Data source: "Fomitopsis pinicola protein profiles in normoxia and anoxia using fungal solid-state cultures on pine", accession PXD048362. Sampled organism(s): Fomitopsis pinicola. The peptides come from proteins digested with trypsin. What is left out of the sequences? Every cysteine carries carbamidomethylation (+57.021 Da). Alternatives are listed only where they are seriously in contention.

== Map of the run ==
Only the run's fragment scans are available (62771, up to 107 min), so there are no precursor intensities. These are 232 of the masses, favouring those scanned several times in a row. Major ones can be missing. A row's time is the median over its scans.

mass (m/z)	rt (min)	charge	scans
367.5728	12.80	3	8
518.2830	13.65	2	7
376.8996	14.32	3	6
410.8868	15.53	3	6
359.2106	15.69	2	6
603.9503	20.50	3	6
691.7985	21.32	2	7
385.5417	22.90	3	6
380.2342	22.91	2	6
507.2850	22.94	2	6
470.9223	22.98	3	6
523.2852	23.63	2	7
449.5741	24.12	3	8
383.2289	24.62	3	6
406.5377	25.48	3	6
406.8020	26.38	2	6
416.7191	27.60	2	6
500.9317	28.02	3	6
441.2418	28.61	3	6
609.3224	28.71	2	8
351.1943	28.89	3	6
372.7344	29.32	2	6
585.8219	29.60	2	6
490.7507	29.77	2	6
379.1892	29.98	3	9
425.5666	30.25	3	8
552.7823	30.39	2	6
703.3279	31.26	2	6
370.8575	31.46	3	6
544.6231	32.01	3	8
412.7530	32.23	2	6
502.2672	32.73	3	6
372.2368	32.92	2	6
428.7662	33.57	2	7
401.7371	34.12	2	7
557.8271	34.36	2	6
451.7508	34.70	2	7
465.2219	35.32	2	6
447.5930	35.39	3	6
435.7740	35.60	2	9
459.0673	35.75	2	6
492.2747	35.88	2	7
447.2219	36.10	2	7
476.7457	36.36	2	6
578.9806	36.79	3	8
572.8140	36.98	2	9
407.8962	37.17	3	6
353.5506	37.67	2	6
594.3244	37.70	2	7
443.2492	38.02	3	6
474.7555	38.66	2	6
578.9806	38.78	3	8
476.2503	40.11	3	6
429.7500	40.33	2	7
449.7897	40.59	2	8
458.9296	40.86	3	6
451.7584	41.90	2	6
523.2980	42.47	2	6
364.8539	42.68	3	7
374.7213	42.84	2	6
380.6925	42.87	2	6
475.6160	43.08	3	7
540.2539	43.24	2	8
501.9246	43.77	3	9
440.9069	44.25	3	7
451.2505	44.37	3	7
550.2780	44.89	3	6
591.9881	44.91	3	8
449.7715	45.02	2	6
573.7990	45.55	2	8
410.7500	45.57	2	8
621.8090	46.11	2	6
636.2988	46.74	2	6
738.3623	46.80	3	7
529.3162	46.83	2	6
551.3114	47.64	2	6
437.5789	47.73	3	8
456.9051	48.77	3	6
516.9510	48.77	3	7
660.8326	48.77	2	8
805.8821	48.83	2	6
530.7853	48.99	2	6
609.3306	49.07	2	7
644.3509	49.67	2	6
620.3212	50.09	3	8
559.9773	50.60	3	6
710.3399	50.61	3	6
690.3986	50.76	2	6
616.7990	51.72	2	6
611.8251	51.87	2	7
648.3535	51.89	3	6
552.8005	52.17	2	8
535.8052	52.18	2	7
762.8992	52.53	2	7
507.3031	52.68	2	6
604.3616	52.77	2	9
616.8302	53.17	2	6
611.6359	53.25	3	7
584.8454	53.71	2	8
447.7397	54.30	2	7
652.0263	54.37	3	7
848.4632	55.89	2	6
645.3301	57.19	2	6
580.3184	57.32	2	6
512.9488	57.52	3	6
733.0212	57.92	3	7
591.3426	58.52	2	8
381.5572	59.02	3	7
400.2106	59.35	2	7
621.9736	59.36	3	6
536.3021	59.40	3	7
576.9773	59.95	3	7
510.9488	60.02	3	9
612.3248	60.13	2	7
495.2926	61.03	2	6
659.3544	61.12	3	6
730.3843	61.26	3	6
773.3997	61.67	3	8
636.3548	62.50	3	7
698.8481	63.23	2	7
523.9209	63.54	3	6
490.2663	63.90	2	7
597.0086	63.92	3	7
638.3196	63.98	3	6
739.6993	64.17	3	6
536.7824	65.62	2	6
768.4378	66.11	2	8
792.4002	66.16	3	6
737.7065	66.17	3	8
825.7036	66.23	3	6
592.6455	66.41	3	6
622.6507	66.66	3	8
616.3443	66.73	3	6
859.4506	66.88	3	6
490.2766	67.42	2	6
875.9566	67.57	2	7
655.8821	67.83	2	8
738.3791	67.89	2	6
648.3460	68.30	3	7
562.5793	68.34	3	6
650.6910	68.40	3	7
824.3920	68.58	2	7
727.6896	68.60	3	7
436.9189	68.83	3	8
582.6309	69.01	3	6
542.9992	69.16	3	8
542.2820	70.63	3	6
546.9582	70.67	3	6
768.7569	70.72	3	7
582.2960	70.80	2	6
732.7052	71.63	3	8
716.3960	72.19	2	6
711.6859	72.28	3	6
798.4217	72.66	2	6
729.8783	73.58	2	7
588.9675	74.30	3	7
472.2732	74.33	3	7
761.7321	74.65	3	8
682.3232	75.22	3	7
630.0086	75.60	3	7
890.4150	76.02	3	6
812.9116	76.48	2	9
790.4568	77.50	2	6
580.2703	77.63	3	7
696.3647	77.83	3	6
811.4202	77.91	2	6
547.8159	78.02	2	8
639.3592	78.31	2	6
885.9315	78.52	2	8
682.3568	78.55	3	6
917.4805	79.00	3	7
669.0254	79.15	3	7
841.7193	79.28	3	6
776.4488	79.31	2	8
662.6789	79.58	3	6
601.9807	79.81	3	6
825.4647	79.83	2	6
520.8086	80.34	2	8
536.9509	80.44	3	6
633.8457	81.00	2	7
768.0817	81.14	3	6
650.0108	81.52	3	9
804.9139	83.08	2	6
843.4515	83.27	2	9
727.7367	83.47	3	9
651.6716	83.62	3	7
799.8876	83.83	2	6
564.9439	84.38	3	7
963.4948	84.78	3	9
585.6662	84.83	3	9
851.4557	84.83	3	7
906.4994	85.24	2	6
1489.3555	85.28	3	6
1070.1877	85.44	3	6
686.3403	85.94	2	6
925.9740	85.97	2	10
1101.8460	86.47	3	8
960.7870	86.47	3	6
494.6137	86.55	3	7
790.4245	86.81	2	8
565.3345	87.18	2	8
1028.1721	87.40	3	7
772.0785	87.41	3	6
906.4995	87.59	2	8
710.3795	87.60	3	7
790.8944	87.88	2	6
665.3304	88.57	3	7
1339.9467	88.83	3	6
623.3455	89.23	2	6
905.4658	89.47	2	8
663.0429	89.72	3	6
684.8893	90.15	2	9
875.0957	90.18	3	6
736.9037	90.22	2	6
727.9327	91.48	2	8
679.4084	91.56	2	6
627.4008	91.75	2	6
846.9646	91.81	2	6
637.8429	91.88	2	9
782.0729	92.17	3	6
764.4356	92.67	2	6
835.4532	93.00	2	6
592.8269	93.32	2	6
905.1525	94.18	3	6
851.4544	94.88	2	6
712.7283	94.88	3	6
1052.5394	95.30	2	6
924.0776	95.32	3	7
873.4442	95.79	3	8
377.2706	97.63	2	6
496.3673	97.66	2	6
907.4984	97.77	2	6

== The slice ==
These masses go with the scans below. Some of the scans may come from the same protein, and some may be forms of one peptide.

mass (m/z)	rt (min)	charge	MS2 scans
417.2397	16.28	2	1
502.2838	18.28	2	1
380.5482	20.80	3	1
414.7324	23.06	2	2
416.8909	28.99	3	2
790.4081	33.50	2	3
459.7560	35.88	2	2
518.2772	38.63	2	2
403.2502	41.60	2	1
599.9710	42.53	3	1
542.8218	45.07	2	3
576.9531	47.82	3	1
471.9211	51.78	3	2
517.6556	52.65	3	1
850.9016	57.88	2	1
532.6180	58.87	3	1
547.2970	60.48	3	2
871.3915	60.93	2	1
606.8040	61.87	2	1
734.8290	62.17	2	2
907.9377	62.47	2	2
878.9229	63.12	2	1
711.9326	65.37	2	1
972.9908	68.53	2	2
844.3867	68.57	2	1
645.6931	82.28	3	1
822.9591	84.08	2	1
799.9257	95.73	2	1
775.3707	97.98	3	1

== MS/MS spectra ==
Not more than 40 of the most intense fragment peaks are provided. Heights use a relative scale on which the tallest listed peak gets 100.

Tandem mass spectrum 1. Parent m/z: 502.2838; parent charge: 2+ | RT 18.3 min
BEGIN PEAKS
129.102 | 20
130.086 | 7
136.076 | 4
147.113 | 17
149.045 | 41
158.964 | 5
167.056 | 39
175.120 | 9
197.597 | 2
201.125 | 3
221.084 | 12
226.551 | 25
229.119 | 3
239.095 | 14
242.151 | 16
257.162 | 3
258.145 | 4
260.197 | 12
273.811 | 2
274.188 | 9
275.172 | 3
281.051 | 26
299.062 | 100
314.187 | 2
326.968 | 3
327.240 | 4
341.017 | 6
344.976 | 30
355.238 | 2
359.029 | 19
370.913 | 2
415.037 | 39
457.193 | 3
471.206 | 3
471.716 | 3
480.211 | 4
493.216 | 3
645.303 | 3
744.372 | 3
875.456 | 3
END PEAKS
Best hit: KGQMEAVLK, 90%
From: Uncharacterized protein (FOMPIDRAFT_97285, S8ECV4, Fomitopsis schrenkii)
Labelled peaks: 129.102 -> y1-H2O+, 130.086 -> y1-NH3+, 147.113 -> y1+, 260.197 -> y2+, 645.303 -> b6+, 744.372 -> b7+

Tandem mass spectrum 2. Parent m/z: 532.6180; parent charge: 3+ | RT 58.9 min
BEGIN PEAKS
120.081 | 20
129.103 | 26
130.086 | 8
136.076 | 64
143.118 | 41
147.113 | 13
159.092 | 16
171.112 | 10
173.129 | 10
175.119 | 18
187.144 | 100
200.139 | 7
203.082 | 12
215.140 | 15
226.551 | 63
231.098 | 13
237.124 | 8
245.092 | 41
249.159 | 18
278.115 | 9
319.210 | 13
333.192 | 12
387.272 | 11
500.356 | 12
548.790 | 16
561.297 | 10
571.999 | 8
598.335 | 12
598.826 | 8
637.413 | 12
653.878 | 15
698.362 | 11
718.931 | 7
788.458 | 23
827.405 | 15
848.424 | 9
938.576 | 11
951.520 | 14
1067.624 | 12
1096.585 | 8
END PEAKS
Best hit: GLTEVGLVEHDLSAR, 99%
From: Uncharacterized protein (FOMPIDRAFT_1164916, S8E5Y8, Fomitopsis schrenkii)
Labelled peaks: 143.118 -> a2+, 171.112 -> b2+, 175.119 -> y1+, 333.192 -> y3+, 548.790 -> y10++, 561.297 -> y5+, 598.335 -> y11++, 698.362 -> y6+, 827.405 -> y7+, 1096.585 -> y10+

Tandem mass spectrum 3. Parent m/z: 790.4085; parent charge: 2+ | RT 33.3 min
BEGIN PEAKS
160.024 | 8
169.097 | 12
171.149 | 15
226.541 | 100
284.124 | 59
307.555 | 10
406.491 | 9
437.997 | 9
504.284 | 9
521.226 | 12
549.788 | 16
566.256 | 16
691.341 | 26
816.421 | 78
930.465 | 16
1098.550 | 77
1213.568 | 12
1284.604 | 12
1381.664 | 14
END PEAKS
Best hit: VVPADPANPTSVEQR, 90%
From: Uncharacterized protein (FOMPIDRAFT_97285, S8ECV4, Fomitopsis schrenkii)
Labelled peaks: 169.097 -> PA internal, 171.149 -> a2+, 284.124 -> PAD internal, 549.788 -> y10++, 566.256 -> PADPAN internal, 691.341 -> y13++, 816.421 -> y7+, 930.465 -> y8+, 1098.550 -> y10+, 1213.568 -> y11+, 1284.604 -> y12+, 1381.664 -> y13+

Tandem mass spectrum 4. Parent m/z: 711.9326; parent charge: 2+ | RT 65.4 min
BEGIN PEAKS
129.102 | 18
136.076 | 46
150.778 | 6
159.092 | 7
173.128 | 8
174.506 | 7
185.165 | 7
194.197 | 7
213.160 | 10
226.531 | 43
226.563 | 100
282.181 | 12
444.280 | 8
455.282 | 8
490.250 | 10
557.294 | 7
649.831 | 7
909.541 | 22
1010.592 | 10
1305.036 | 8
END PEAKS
Best hit: IVSITPPTGLPVTK, 90%
From: Uncharacterized protein (FOMPIDRAFT_1164916, S8E5Y8, Fomitopsis schrenkii)
Labelled peaks: 129.102 -> y1-H2O+, 185.165 -> a2+, 213.160 -> b2+, 282.181 -> b3-H2O+, 444.280 -> y4+, 909.541 -> y9+, 1010.592 -> y10+

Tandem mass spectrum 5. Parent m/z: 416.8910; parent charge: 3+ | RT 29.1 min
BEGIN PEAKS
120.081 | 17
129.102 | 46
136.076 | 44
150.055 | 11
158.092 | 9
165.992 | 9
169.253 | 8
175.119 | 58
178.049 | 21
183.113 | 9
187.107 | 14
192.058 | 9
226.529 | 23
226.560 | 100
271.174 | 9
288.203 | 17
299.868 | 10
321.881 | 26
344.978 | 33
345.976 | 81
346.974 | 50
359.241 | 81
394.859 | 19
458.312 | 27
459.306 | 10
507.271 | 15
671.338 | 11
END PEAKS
Best hit: not identified

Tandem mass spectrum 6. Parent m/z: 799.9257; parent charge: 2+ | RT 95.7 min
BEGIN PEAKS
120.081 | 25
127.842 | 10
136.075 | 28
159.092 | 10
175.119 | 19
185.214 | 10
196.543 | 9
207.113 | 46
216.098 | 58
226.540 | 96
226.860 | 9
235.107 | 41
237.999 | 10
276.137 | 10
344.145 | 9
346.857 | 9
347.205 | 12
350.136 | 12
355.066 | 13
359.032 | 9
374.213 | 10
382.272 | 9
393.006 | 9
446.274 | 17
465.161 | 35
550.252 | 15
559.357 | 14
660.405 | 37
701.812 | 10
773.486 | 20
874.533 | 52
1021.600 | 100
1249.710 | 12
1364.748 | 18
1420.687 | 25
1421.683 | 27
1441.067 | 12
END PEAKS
Best hit: AYDDIFTITLVTAR, 99%
From: Uncharacterized protein (FOMPIDRAFT_97285, S8ECV4, Fomitopsis schrenkii)
Labelled peaks: 120.081 -> imm F, 136.075 -> imm Y, 175.119 -> y1+, 207.113 -> a2+, 235.107 -> b2+, 344.145 -> DDI internal, 347.205 -> y3+, 350.136 -> b3+, 446.274 -> y4+, 465.161 -> b4+, 559.357 -> y5+, 660.405 -> y6+, 773.486 -> y7+, 874.533 -> y8+, 1021.600 -> y9+, 1249.710 -> y11+, 1364.748 -> y12+

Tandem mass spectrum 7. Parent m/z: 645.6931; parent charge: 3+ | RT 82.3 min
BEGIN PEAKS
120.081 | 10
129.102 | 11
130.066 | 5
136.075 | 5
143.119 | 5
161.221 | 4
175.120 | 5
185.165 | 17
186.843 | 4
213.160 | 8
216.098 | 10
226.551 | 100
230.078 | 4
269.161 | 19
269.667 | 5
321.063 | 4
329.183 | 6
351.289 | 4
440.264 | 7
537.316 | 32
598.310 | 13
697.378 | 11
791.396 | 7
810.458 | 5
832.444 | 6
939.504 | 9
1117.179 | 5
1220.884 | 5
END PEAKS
Best hit: LVTNILDNLELVSAQHR, 90%
From: Uncharacterized protein (FOMPIDRAFT_97285, S8ECV4, Fomitopsis schrenkii)
Labelled peaks: 175.120 -> y1+, 185.165 -> a2+, 213.160 -> b2+, 329.183 -> TNI internal, 598.310 -> y5+, 697.378 -> y6+, 810.458 -> y7+, 939.504 -> y8+

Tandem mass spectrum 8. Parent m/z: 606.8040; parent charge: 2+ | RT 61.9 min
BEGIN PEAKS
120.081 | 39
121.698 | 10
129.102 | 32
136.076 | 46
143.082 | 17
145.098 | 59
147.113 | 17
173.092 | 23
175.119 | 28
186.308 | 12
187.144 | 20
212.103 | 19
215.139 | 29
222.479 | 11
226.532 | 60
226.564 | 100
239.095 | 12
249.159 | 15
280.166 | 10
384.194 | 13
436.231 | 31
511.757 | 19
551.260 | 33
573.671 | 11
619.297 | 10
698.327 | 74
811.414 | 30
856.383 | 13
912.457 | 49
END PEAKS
Best hit: TAQTIFDFNR, 99%
From: Uncharacterized protein (FOMPIDRAFT_97285, S8ECV4, Fomitopsis schrenkii)
Labelled peaks: 120.081 -> imm F, 145.098 -> a2+, 173.092 -> b2+, 175.119 -> y1+, 187.144 -> TI-CO internal, 215.139 -> TI internal, 436.231 -> y3+, 511.757 -> y8-H2O++, 551.260 -> y4+, 698.327 -> y5+, 811.414 -> y6+, 912.457 -> y7+

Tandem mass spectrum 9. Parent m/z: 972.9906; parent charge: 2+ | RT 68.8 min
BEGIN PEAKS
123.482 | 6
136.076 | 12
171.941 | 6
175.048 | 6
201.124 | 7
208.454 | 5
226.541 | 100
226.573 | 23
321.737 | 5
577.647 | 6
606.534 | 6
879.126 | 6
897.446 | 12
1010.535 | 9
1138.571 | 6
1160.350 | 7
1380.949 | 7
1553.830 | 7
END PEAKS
Best hit: EVYTSNLQLGGTQIMYK, 90%
From: Uncharacterized protein (FOMPIDRAFT_97285, S8ECV4, Fomitopsis schrenkii)
Labelled peaks: 136.076 -> imm Y, 201.124 -> a2+, 897.446 -> y8+, 1010.535 -> y9+, 1138.571 -> y10+, 1553.830 -> y14+

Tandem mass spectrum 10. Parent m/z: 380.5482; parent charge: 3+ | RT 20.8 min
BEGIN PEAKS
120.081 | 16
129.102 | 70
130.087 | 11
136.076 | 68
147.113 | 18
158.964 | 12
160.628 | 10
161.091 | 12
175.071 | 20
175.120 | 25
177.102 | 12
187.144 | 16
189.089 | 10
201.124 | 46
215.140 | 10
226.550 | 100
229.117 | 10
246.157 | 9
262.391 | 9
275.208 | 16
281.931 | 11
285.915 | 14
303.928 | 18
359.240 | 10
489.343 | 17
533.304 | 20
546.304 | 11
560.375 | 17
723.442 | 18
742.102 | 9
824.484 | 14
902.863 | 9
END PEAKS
Best hit: LDSTYATLKK, 99%
From: Uncharacterized protein (FOMPIDRAFT_97285, S8ECV4, Fomitopsis schrenkii)
Labelled peaks: 129.102 -> y1-H2O+, 130.087 -> y1-NH3+, 136.076 -> imm Y, 147.113 -> y1+, 201.124 -> a2+, 229.117 -> b2+, 275.208 -> y2+, 489.343 -> y4+, 560.375 -> y5+, 723.442 -> y6+, 824.484 -> y7+

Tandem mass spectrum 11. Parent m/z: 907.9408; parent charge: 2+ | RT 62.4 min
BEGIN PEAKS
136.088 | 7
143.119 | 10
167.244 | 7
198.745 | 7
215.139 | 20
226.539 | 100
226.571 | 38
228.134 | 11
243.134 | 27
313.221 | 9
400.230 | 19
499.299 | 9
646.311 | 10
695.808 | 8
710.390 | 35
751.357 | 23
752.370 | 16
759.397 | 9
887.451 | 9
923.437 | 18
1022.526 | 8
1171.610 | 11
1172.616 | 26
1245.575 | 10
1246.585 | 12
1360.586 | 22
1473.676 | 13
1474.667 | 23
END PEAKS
Best hit: ELVLDENDQLQEVDR, 99%
From: Uncharacterized protein (FOMPIDRAFT_97285, S8ECV4, Fomitopsis schrenkii)
Labelled peaks: 215.139 -> a2+, 243.134 -> b2+, 646.311 -> y5+, 759.397 -> y6+, 887.451 -> y7+, 1245.575 -> y10+, 1246.585 -> y10+ isotope, 1360.586 -> y11+, 1473.676 -> y12+, 1474.667 -> y12+ isotope

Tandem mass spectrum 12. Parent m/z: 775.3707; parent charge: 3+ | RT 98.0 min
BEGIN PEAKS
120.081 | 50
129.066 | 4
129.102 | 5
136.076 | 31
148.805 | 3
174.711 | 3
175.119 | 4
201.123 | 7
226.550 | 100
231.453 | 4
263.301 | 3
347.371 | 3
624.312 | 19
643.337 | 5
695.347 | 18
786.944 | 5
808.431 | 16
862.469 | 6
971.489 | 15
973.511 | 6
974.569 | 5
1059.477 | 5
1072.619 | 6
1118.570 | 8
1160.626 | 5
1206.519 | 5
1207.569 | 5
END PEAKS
Best hit: IGSFGPQEDQFFYLASQYAR, 90%
From: Uncharacterized protein (FOMPIDRAFT_97285, S8ECV4, Fomitopsis schrenkii)
Labelled peaks: 120.081 -> imm F, 136.076 -> imm Y, 175.119 -> y1+, 624.312 -> y5+, 695.347 -> y6+, 808.431 -> y7+, 971.489 -> y8+, 1059.477 -> b10+, 1118.570 -> y9+

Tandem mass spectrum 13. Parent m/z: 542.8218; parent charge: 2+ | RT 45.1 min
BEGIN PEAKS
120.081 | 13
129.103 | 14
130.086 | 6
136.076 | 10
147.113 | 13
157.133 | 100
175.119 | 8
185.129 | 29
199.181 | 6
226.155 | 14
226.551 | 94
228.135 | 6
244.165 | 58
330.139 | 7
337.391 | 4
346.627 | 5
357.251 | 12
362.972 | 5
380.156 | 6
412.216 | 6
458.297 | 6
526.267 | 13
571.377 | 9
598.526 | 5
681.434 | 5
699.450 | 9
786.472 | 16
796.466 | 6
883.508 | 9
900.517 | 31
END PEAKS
Best hit: ALNSQLTLPK, 99%
From: Uncharacterized protein (FOMPIDRAFT_97285, S8ECV4, Fomitopsis schrenkii)
Labelled peaks: 129.103 -> y1-H2O+, 130.086 -> y1-NH3+, 147.113 -> y1+, 157.133 -> a2+, 185.129 -> b2+, 226.155 -> y2-H2O+, 228.135 -> LN internal, 244.165 -> y2+, 330.139 -> NSQ internal, 357.251 -> y3+, 458.297 -> y4+, 571.377 -> y5+, 681.434 -> y6-H2O+, 699.450 -> y6+, 786.472 -> y7+, 900.517 -> y8+

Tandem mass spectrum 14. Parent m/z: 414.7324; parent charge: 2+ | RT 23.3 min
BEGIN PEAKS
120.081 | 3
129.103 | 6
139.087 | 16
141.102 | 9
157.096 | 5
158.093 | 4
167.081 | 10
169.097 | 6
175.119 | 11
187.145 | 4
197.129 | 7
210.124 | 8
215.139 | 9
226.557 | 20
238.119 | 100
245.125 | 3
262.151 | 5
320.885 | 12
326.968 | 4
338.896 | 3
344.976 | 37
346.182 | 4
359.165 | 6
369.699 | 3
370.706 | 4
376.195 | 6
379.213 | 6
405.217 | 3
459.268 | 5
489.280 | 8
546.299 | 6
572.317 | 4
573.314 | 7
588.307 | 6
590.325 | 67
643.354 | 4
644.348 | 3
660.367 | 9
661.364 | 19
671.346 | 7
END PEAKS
Best hit: APSADVLR, 90%
From: Uncharacterized protein (FOMPIDRAFT_97285, S8ECV4, Fomitopsis schrenkii)
Labelled peaks: 141.102 -> a2+, 158.093 -> y1-NH3+, 169.097 -> b2+, 175.119 -> y1+, 238.119 -> b3-H2O+, 370.706 -> y7-NH3++, 379.213 -> y7++, 643.354 -> y6-NH3+, 660.367 -> y6+

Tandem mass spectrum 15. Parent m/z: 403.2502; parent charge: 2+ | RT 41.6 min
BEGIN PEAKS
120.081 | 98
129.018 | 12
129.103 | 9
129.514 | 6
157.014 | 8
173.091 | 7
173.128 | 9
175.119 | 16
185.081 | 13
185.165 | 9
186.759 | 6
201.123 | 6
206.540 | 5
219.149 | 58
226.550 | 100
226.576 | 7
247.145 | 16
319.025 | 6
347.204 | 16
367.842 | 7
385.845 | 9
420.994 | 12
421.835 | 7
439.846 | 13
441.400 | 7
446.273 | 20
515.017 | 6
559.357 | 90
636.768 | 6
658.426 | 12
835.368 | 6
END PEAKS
Best hit: FVLVTAR, 90%
From: Uncharacterized protein (FOMPIDRAFT_1024319, S8E1L5, Fomitopsis schrenkii)
Labelled peaks: 120.081 -> imm F, 173.091 -> TA internal, 173.128 -> VT-CO internal, 175.119 -> y1+, 201.123 -> VT internal, 219.149 -> a2+, 247.145 -> b2+, 347.204 -> y3+, 446.273 -> y4+, 559.357 -> y5+, 658.426 -> y6+

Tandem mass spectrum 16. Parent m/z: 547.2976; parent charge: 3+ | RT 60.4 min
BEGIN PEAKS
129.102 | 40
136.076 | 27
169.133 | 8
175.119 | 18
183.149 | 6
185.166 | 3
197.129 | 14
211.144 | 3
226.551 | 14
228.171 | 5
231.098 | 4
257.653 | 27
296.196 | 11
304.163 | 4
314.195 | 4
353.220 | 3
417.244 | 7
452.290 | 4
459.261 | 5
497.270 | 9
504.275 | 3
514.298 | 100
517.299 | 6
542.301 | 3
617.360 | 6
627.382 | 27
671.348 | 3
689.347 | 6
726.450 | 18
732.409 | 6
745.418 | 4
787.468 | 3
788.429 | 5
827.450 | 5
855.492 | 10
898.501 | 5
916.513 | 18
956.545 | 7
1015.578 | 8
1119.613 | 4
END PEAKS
Best hit: HIEPALAYQLELSR, 90%
From: Uncharacterized protein (FOMPIDRAFT_97285, S8ECV4, Fomitopsis schrenkii)
Labelled peaks: 136.076 -> imm Y, 175.119 -> y1+, 504.275 -> y4+, 617.360 -> y5+, 732.409 -> b7+, 745.418 -> y6+
Another precursor seems to contribute: VKPVVYTEVLPLER [z=3] - 228.171 -> b2+, 304.163 -> y2+, 417.244 -> y3+, 514.298 -> y4+, 627.382 -> y5+, 726.450 -> y6+, 787.468 -> b7+, 855.492 -> y7+, 916.513 -> b8+, 956.545 -> y8+, 1015.578 -> b9+

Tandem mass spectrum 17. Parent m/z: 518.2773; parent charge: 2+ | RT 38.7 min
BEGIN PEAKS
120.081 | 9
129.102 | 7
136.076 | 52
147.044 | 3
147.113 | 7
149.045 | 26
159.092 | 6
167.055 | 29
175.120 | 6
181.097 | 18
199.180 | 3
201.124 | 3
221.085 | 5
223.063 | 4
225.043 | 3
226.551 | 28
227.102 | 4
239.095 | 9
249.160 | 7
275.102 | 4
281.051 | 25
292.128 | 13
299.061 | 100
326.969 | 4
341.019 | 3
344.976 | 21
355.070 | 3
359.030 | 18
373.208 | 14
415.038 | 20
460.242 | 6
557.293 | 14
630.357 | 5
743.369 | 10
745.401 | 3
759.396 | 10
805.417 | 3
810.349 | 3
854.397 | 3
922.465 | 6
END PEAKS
Best hit: IYELVNER, 98%
From: Uncharacterized protein (FOMPIDRAFT_97285, S8ECV4, Fomitopsis schrenkii)
Labelled peaks: 136.076 -> imm Y, 175.120 -> y1+, 249.160 -> a2+, 630.357 -> y5+, 759.396 -> y6+, 922.465 -> y7+
Another precursor seems to contribute: YQWPSPEK [z=2] - 147.113 -> y1+, 292.128 -> b2+, 373.208 -> y3+, 460.242 -> y4+, 557.293 -> y5+, 743.369 -> y6+

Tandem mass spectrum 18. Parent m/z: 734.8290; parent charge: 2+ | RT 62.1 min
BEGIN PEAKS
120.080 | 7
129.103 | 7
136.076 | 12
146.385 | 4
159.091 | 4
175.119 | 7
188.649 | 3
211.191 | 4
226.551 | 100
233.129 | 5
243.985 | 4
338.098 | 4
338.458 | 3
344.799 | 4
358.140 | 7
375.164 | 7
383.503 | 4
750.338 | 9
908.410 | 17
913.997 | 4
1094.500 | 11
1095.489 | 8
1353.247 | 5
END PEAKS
Best hit: NPYWGTPDDTFR, 90%
From: Uncharacterized protein (FOMPIDRAFT_1024319, S8E1L5, Fomitopsis schrenkii)
Labelled peaks: 120.080 -> imm F, 136.076 -> imm Y, 159.091 -> imm W, 175.119 -> y1+, 358.140 -> b3-NH3+, 375.164 -> b3+, 750.338 -> y6+, 908.410 -> y8+, 1094.500 -> y9+

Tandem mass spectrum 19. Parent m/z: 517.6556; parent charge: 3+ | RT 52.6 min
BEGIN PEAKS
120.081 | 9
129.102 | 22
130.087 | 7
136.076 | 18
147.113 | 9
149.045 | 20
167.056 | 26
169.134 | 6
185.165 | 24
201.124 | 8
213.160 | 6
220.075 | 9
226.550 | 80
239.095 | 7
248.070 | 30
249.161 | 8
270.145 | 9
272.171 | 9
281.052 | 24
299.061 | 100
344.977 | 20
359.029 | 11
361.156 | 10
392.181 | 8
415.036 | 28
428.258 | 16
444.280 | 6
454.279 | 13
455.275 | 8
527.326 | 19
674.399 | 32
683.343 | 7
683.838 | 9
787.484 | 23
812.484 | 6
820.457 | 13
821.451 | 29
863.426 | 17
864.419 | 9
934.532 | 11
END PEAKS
Best hit: KIVSITPPTGLPVTK, 85%; anything else, 15%
From: Uncharacterized protein (FOMPIDRAFT_1164916, S8E5Y8, Fomitopsis schrenkii)
Labelled peaks: 129.102 -> y1-H2O+, 130.087 -> y1-NH3+, 147.113 -> y1+, 444.280 -> y4+, 455.275 -> y9++, 812.484 -> y8+
Another precursor seems to contribute: SCIFVGVPR [z=2] - 248.070 -> b2+, 272.171 -> y2+, 361.156 -> b3+, 527.326 -> y5+, 674.399 -> y6+, 787.484 -> y7+

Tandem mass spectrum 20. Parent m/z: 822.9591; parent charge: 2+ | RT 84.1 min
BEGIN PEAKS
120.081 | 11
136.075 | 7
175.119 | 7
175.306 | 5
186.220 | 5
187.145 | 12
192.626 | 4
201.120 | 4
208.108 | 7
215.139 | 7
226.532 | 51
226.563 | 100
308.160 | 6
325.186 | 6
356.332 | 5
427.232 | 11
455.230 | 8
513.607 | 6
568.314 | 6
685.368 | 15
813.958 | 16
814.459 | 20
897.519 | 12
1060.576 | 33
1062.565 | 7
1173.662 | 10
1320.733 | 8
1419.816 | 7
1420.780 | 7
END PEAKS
Best hit: QPVFIYIVPNGELR, 99%
From: Uncharacterized protein (FOMPIDRAFT_97285, S8ECV4, Fomitopsis schrenkii)
Labelled peaks: 120.081 -> imm F, 136.075 -> imm Y, 175.119 -> y1+, 208.108 -> b2-H2O+, 308.160 -> b3-NH3+, 325.186 -> b3+, 455.230 -> b4-NH3+, 568.314 -> b5-NH3+, 685.368 -> y6+, 813.958 -> p-H2O++, 814.459 -> p-NH3++, 897.519 -> y8+, 1060.576 -> y9+, 1173.662 -> y10+, 1320.733 -> y11+, 1419.816 -> y12+

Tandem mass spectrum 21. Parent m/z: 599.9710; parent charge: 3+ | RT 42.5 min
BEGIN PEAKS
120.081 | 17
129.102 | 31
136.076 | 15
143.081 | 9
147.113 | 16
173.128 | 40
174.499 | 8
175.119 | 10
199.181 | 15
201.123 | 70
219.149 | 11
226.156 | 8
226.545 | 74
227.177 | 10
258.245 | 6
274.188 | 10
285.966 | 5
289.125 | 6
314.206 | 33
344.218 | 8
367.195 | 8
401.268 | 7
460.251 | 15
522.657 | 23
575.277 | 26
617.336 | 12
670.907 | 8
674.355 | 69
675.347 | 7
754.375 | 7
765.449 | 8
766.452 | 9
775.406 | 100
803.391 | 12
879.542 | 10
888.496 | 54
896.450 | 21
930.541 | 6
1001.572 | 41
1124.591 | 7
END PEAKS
Best hit: AATSVHTVEVEVDGEVR, 99%
From: Uncharacterized protein (FOMPIDRAFT_97285, S8ECV4, Fomitopsis schrenkii)
Labelled peaks: 143.081 -> b2+, 175.119 -> y1+, 274.188 -> y2+, 460.251 -> y4+, 575.277 -> y5+, 674.355 -> y6+, 803.391 -> y7+, 896.450 -> b9+

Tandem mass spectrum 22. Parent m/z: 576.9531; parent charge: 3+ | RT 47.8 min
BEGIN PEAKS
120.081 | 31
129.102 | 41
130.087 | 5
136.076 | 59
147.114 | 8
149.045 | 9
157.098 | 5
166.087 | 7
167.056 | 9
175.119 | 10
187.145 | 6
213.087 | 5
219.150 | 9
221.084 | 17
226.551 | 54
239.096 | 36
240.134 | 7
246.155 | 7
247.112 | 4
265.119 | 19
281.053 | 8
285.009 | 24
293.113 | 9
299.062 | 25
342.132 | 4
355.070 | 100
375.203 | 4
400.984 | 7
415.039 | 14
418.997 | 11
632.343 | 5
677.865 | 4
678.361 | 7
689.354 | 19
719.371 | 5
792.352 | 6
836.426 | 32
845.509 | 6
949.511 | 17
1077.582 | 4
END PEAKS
Best hit: YEETEKLFGGSIEAR, 50%; YEETEKIFGGSIEAR, 50%
I/L variants: identical fragment masses.
From: Uncharacterized protein (FOMPIDRAFT_97285, S8ECV4, Fomitopsis schrenkii)
Labelled peaks for the leading candidate: 120.081 -> imm F, 136.076 -> imm Y, 175.119 -> y1+, 246.155 -> y2+, 265.119 -> a2+, 293.113 -> b2+, 375.203 -> y3+, 632.343 -> y6+, 689.354 -> y7+, 836.426 -> y8+, 949.511 -> y9+

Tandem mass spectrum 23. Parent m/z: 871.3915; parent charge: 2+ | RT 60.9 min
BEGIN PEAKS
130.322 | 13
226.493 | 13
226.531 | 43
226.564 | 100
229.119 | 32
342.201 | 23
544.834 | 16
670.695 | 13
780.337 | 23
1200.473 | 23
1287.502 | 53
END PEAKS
Best hit: EVLISCEMPSYEER, 90%
From: Uncharacterized protein (FOMPIDRAFT_97285, S8ECV4, Fomitopsis schrenkii)
Labelled peaks: 229.119 -> b2+, 342.201 -> b3+, 1200.473 -> y9+, 1287.502 -> y10+

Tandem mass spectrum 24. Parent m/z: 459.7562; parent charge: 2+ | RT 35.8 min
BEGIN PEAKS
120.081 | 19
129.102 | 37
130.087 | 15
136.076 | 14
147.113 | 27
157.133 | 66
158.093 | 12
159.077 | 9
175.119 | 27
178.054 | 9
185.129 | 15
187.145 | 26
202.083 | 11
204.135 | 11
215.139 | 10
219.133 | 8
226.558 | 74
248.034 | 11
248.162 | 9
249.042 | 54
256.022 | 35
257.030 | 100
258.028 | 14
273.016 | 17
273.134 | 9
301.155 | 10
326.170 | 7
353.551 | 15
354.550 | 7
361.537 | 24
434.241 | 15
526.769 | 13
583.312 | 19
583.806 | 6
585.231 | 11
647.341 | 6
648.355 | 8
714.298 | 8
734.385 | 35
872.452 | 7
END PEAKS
Best hit: ALSNVWTK, 99%
From: Uncharacterized protein (FOMPIDRAFT_97285, S8ECV4, Fomitopsis schrenkii)
Labelled peaks: 129.102 -> y1-H2O+, 130.087 -> y1-NH3+, 147.113 -> y1+, 157.133 -> a2+, 185.129 -> b2+, 248.162 -> y2+, 434.241 -> y3+, 734.385 -> y6+

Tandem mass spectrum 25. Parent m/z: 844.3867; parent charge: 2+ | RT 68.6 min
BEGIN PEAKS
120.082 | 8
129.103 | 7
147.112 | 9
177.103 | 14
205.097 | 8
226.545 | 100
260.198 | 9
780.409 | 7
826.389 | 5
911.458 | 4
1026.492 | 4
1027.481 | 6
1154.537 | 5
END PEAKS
Best hit: GFSGGQQDMYDEILK, 99%
From: Uncharacterized protein (FOMPIDRAFT_97285, S8ECV4, Fomitopsis schrenkii)
Labelled peaks: 120.082 -> imm F, 129.103 -> y1-H2O+, 147.112 -> y1+, 177.103 -> a2+, 205.097 -> b2+, 260.198 -> y2+, 780.409 -> y6+, 911.458 -> y7+, 1026.492 -> y8+, 1154.537 -> y9+

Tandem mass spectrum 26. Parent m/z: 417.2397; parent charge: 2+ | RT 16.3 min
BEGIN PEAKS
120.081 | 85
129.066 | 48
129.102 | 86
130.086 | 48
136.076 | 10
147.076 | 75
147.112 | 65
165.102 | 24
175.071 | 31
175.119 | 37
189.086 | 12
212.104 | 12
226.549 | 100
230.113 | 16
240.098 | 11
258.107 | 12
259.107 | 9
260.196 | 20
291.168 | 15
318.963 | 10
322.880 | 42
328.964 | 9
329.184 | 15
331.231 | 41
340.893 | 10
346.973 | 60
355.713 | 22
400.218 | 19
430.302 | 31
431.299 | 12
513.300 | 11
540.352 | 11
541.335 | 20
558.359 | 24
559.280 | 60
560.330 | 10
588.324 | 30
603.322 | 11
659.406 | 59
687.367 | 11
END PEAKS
Best hit: SSTQVALK, 99%
From: Uncharacterized protein (FOMPIDRAFT_97285, S8ECV4, Fomitopsis schrenkii)
Labelled peaks: 129.102 -> y1-H2O+, 130.086 -> y1-NH3+, 147.076 -> a2+, 147.112 -> y1+, 175.071 -> b2+, 258.107 -> b3-H2O+, 260.196 -> y2+, 329.184 -> TQV internal, 331.231 -> y3+, 400.218 -> TQVA internal, 430.302 -> y4+, 541.335 -> y5-NH3+, 558.359 -> y5+, 659.406 -> y6+, 687.367 -> b7+

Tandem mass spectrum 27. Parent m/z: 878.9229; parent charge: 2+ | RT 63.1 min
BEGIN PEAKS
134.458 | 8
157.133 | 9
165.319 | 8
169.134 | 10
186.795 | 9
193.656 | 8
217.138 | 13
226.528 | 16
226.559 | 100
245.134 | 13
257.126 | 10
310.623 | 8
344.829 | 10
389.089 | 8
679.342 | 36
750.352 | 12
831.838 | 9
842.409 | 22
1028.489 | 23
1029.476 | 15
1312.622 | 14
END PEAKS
Best hit: IMEAGQVWYPNSAYK, 90%
From: Uncharacterized protein (FOMPIDRAFT_97285, S8ECV4, Fomitopsis schrenkii)
Labelled peaks: 217.138 -> a2+, 245.134 -> b2+, 257.126 -> AGQ internal, 679.342 -> y6+, 842.409 -> y7+, 1028.489 -> y8+, 1312.622 -> y11+

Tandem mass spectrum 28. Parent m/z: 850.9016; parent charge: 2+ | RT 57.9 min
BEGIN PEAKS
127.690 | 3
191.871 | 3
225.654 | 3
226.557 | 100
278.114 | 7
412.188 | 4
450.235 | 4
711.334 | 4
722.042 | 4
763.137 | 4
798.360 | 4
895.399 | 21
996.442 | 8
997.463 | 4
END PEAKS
Best hit: LSNYNLTPCFTENK, 60%; anything else, 40%
From: Uncharacterized protein (FOMPIDRAFT_97285, S8ECV4, Fomitopsis schrenkii), if the peptide is right
Labelled peaks: 798.360 -> y6+, 895.399 -> y7+, 996.442 -> y8+

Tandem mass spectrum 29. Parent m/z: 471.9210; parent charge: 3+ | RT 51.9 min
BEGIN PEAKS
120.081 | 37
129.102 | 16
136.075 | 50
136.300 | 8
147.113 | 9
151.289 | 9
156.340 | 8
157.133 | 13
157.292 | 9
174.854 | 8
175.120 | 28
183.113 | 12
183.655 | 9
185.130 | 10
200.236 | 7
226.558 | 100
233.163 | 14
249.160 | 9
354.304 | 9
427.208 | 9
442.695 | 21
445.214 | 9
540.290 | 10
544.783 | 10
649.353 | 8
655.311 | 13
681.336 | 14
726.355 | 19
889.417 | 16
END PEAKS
Best hit: QVALLYADLHDR, 99%
From: Uncharacterized protein (FOMPIDRAFT_97285, S8ECV4, Fomitopsis schrenkii)
Labelled peaks: 136.075 -> imm Y, 175.120 -> y1+, 427.208 -> y3+, 445.214 -> y7++, 540.290 -> y4+, 655.311 -> y5+, 726.355 -> y6+, 889.417 -> y7+

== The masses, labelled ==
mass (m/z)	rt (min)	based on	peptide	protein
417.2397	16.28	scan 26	SSTQVALK	Uncharacterized protein (S8ECV4)
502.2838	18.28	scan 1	KGQMEAVLK	Uncharacterized protein (S8ECV4)
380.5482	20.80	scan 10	LDSTYATLKK	Uncharacterized protein (S8ECV4)
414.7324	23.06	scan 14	APSADVLR	Uncharacterized protein (S8ECV4)
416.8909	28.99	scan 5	not assigned	-
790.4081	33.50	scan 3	VVPADPANPTSVEQR	Uncharacterized protein (S8ECV4)
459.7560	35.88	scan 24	ALSNVWTK	Uncharacterized protein (S8ECV4)
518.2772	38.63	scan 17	IYELVNER	Uncharacterized protein (S8ECV4)
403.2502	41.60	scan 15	FVLVTAR	Uncharacterized protein (S8E1L5)
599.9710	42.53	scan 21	AATSVHTVEVEVDGEVR	Uncharacterized protein (S8ECV4)
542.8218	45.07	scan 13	ALNSQLTLPK	Uncharacterized protein (S8ECV4)
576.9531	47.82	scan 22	YEETEKLFGGSIEAR (I or L uncertain)	Uncharacterized protein (S8ECV4)
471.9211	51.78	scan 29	QVALLYADLHDR	Uncharacterized protein (S8ECV4)
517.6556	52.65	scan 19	KIVSITPPTGLPVTK	Uncharacterized protein (S8E5Y8)
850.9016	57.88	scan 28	LSNYNLTPCFTENK (uncertain)	Uncharacterized protein (S8ECV4), if the peptide is right
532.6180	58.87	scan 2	GLTEVGLVEHDLSAR	Uncharacterized protein (S8E5Y8)
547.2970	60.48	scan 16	HIEPALAYQLELSR	Uncharacterized protein (S8ECV4)
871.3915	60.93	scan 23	EVLISCEMPSYEER	Uncharacterized protein (S8ECV4)
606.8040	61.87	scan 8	TAQTIFDFNR	Uncharacterized protein (S8ECV4)
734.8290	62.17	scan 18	NPYWGTPDDTFR	Uncharacterized protein (S8E1L5)
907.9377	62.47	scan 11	ELVLDENDQLQEVDR	Uncharacterized protein (S8ECV4)
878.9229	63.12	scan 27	IMEAGQVWYPNSAYK	Uncharacterized protein (S8ECV4)
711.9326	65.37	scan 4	IVSITPPTGLPVTK	Uncharacterized protein (S8E5Y8)
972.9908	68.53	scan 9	EVYTSNLQLGGTQIMYK	Uncharacterized protein (S8ECV4)
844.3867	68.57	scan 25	GFSGGQQDMYDEILK	Uncharacterized protein (S8ECV4)
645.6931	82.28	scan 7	LVTNILDNLELVSAQHR	Uncharacterized protein (S8ECV4)
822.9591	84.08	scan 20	QPVFIYIVPNGELR	Uncharacterized protein (S8ECV4)
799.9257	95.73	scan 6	AYDDIFTITLVTAR	Uncharacterized protein (S8ECV4)
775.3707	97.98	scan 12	IGSFGPQEDQFFYLASQYAR	Uncharacterized protein (S8ECV4)

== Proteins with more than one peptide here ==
- Scans 1, 3, 6, 7, 8, 9, 10, 11, 12, 13, 14, 16, 17, 20, 21, 22, 23, 24, 25, 26, 27 and 29: 22 peptides of Uncharacterized protein (FOMPIDRAFT_97285, S8ECV4, Fomitopsis schrenkii). These scans cover residues 913-927, 994-1001, 1004-1026, 1043-1050, 1224-1231, 1274-1287, 1347-1363, 1502-1509, 1512-1521, 1528-1542, 1580-1599, 1657-1673, 1704-1717, 1755-1771, 1889-1928, 1941-1955, 1969-1982, 2033-2042 and 2074-2085 of its 2233 residues. Scan 28 may belong here too.
- Scans 2, 4 and 19: 3 peptides of Uncharacterized protein (FOMPIDRAFT_1164916, S8E5Y8, Fomitopsis schrenkii). These scans cover residues 513-527 and 535-549 of its 670 residues.
- Scans 15 and 18: 2 peptides of Uncharacterized protein (FOMPIDRAFT_1024319, S8E1L5, Fomitopsis schrenkii). These scans cover residues 74-85 and 119-125 of its 271 residues.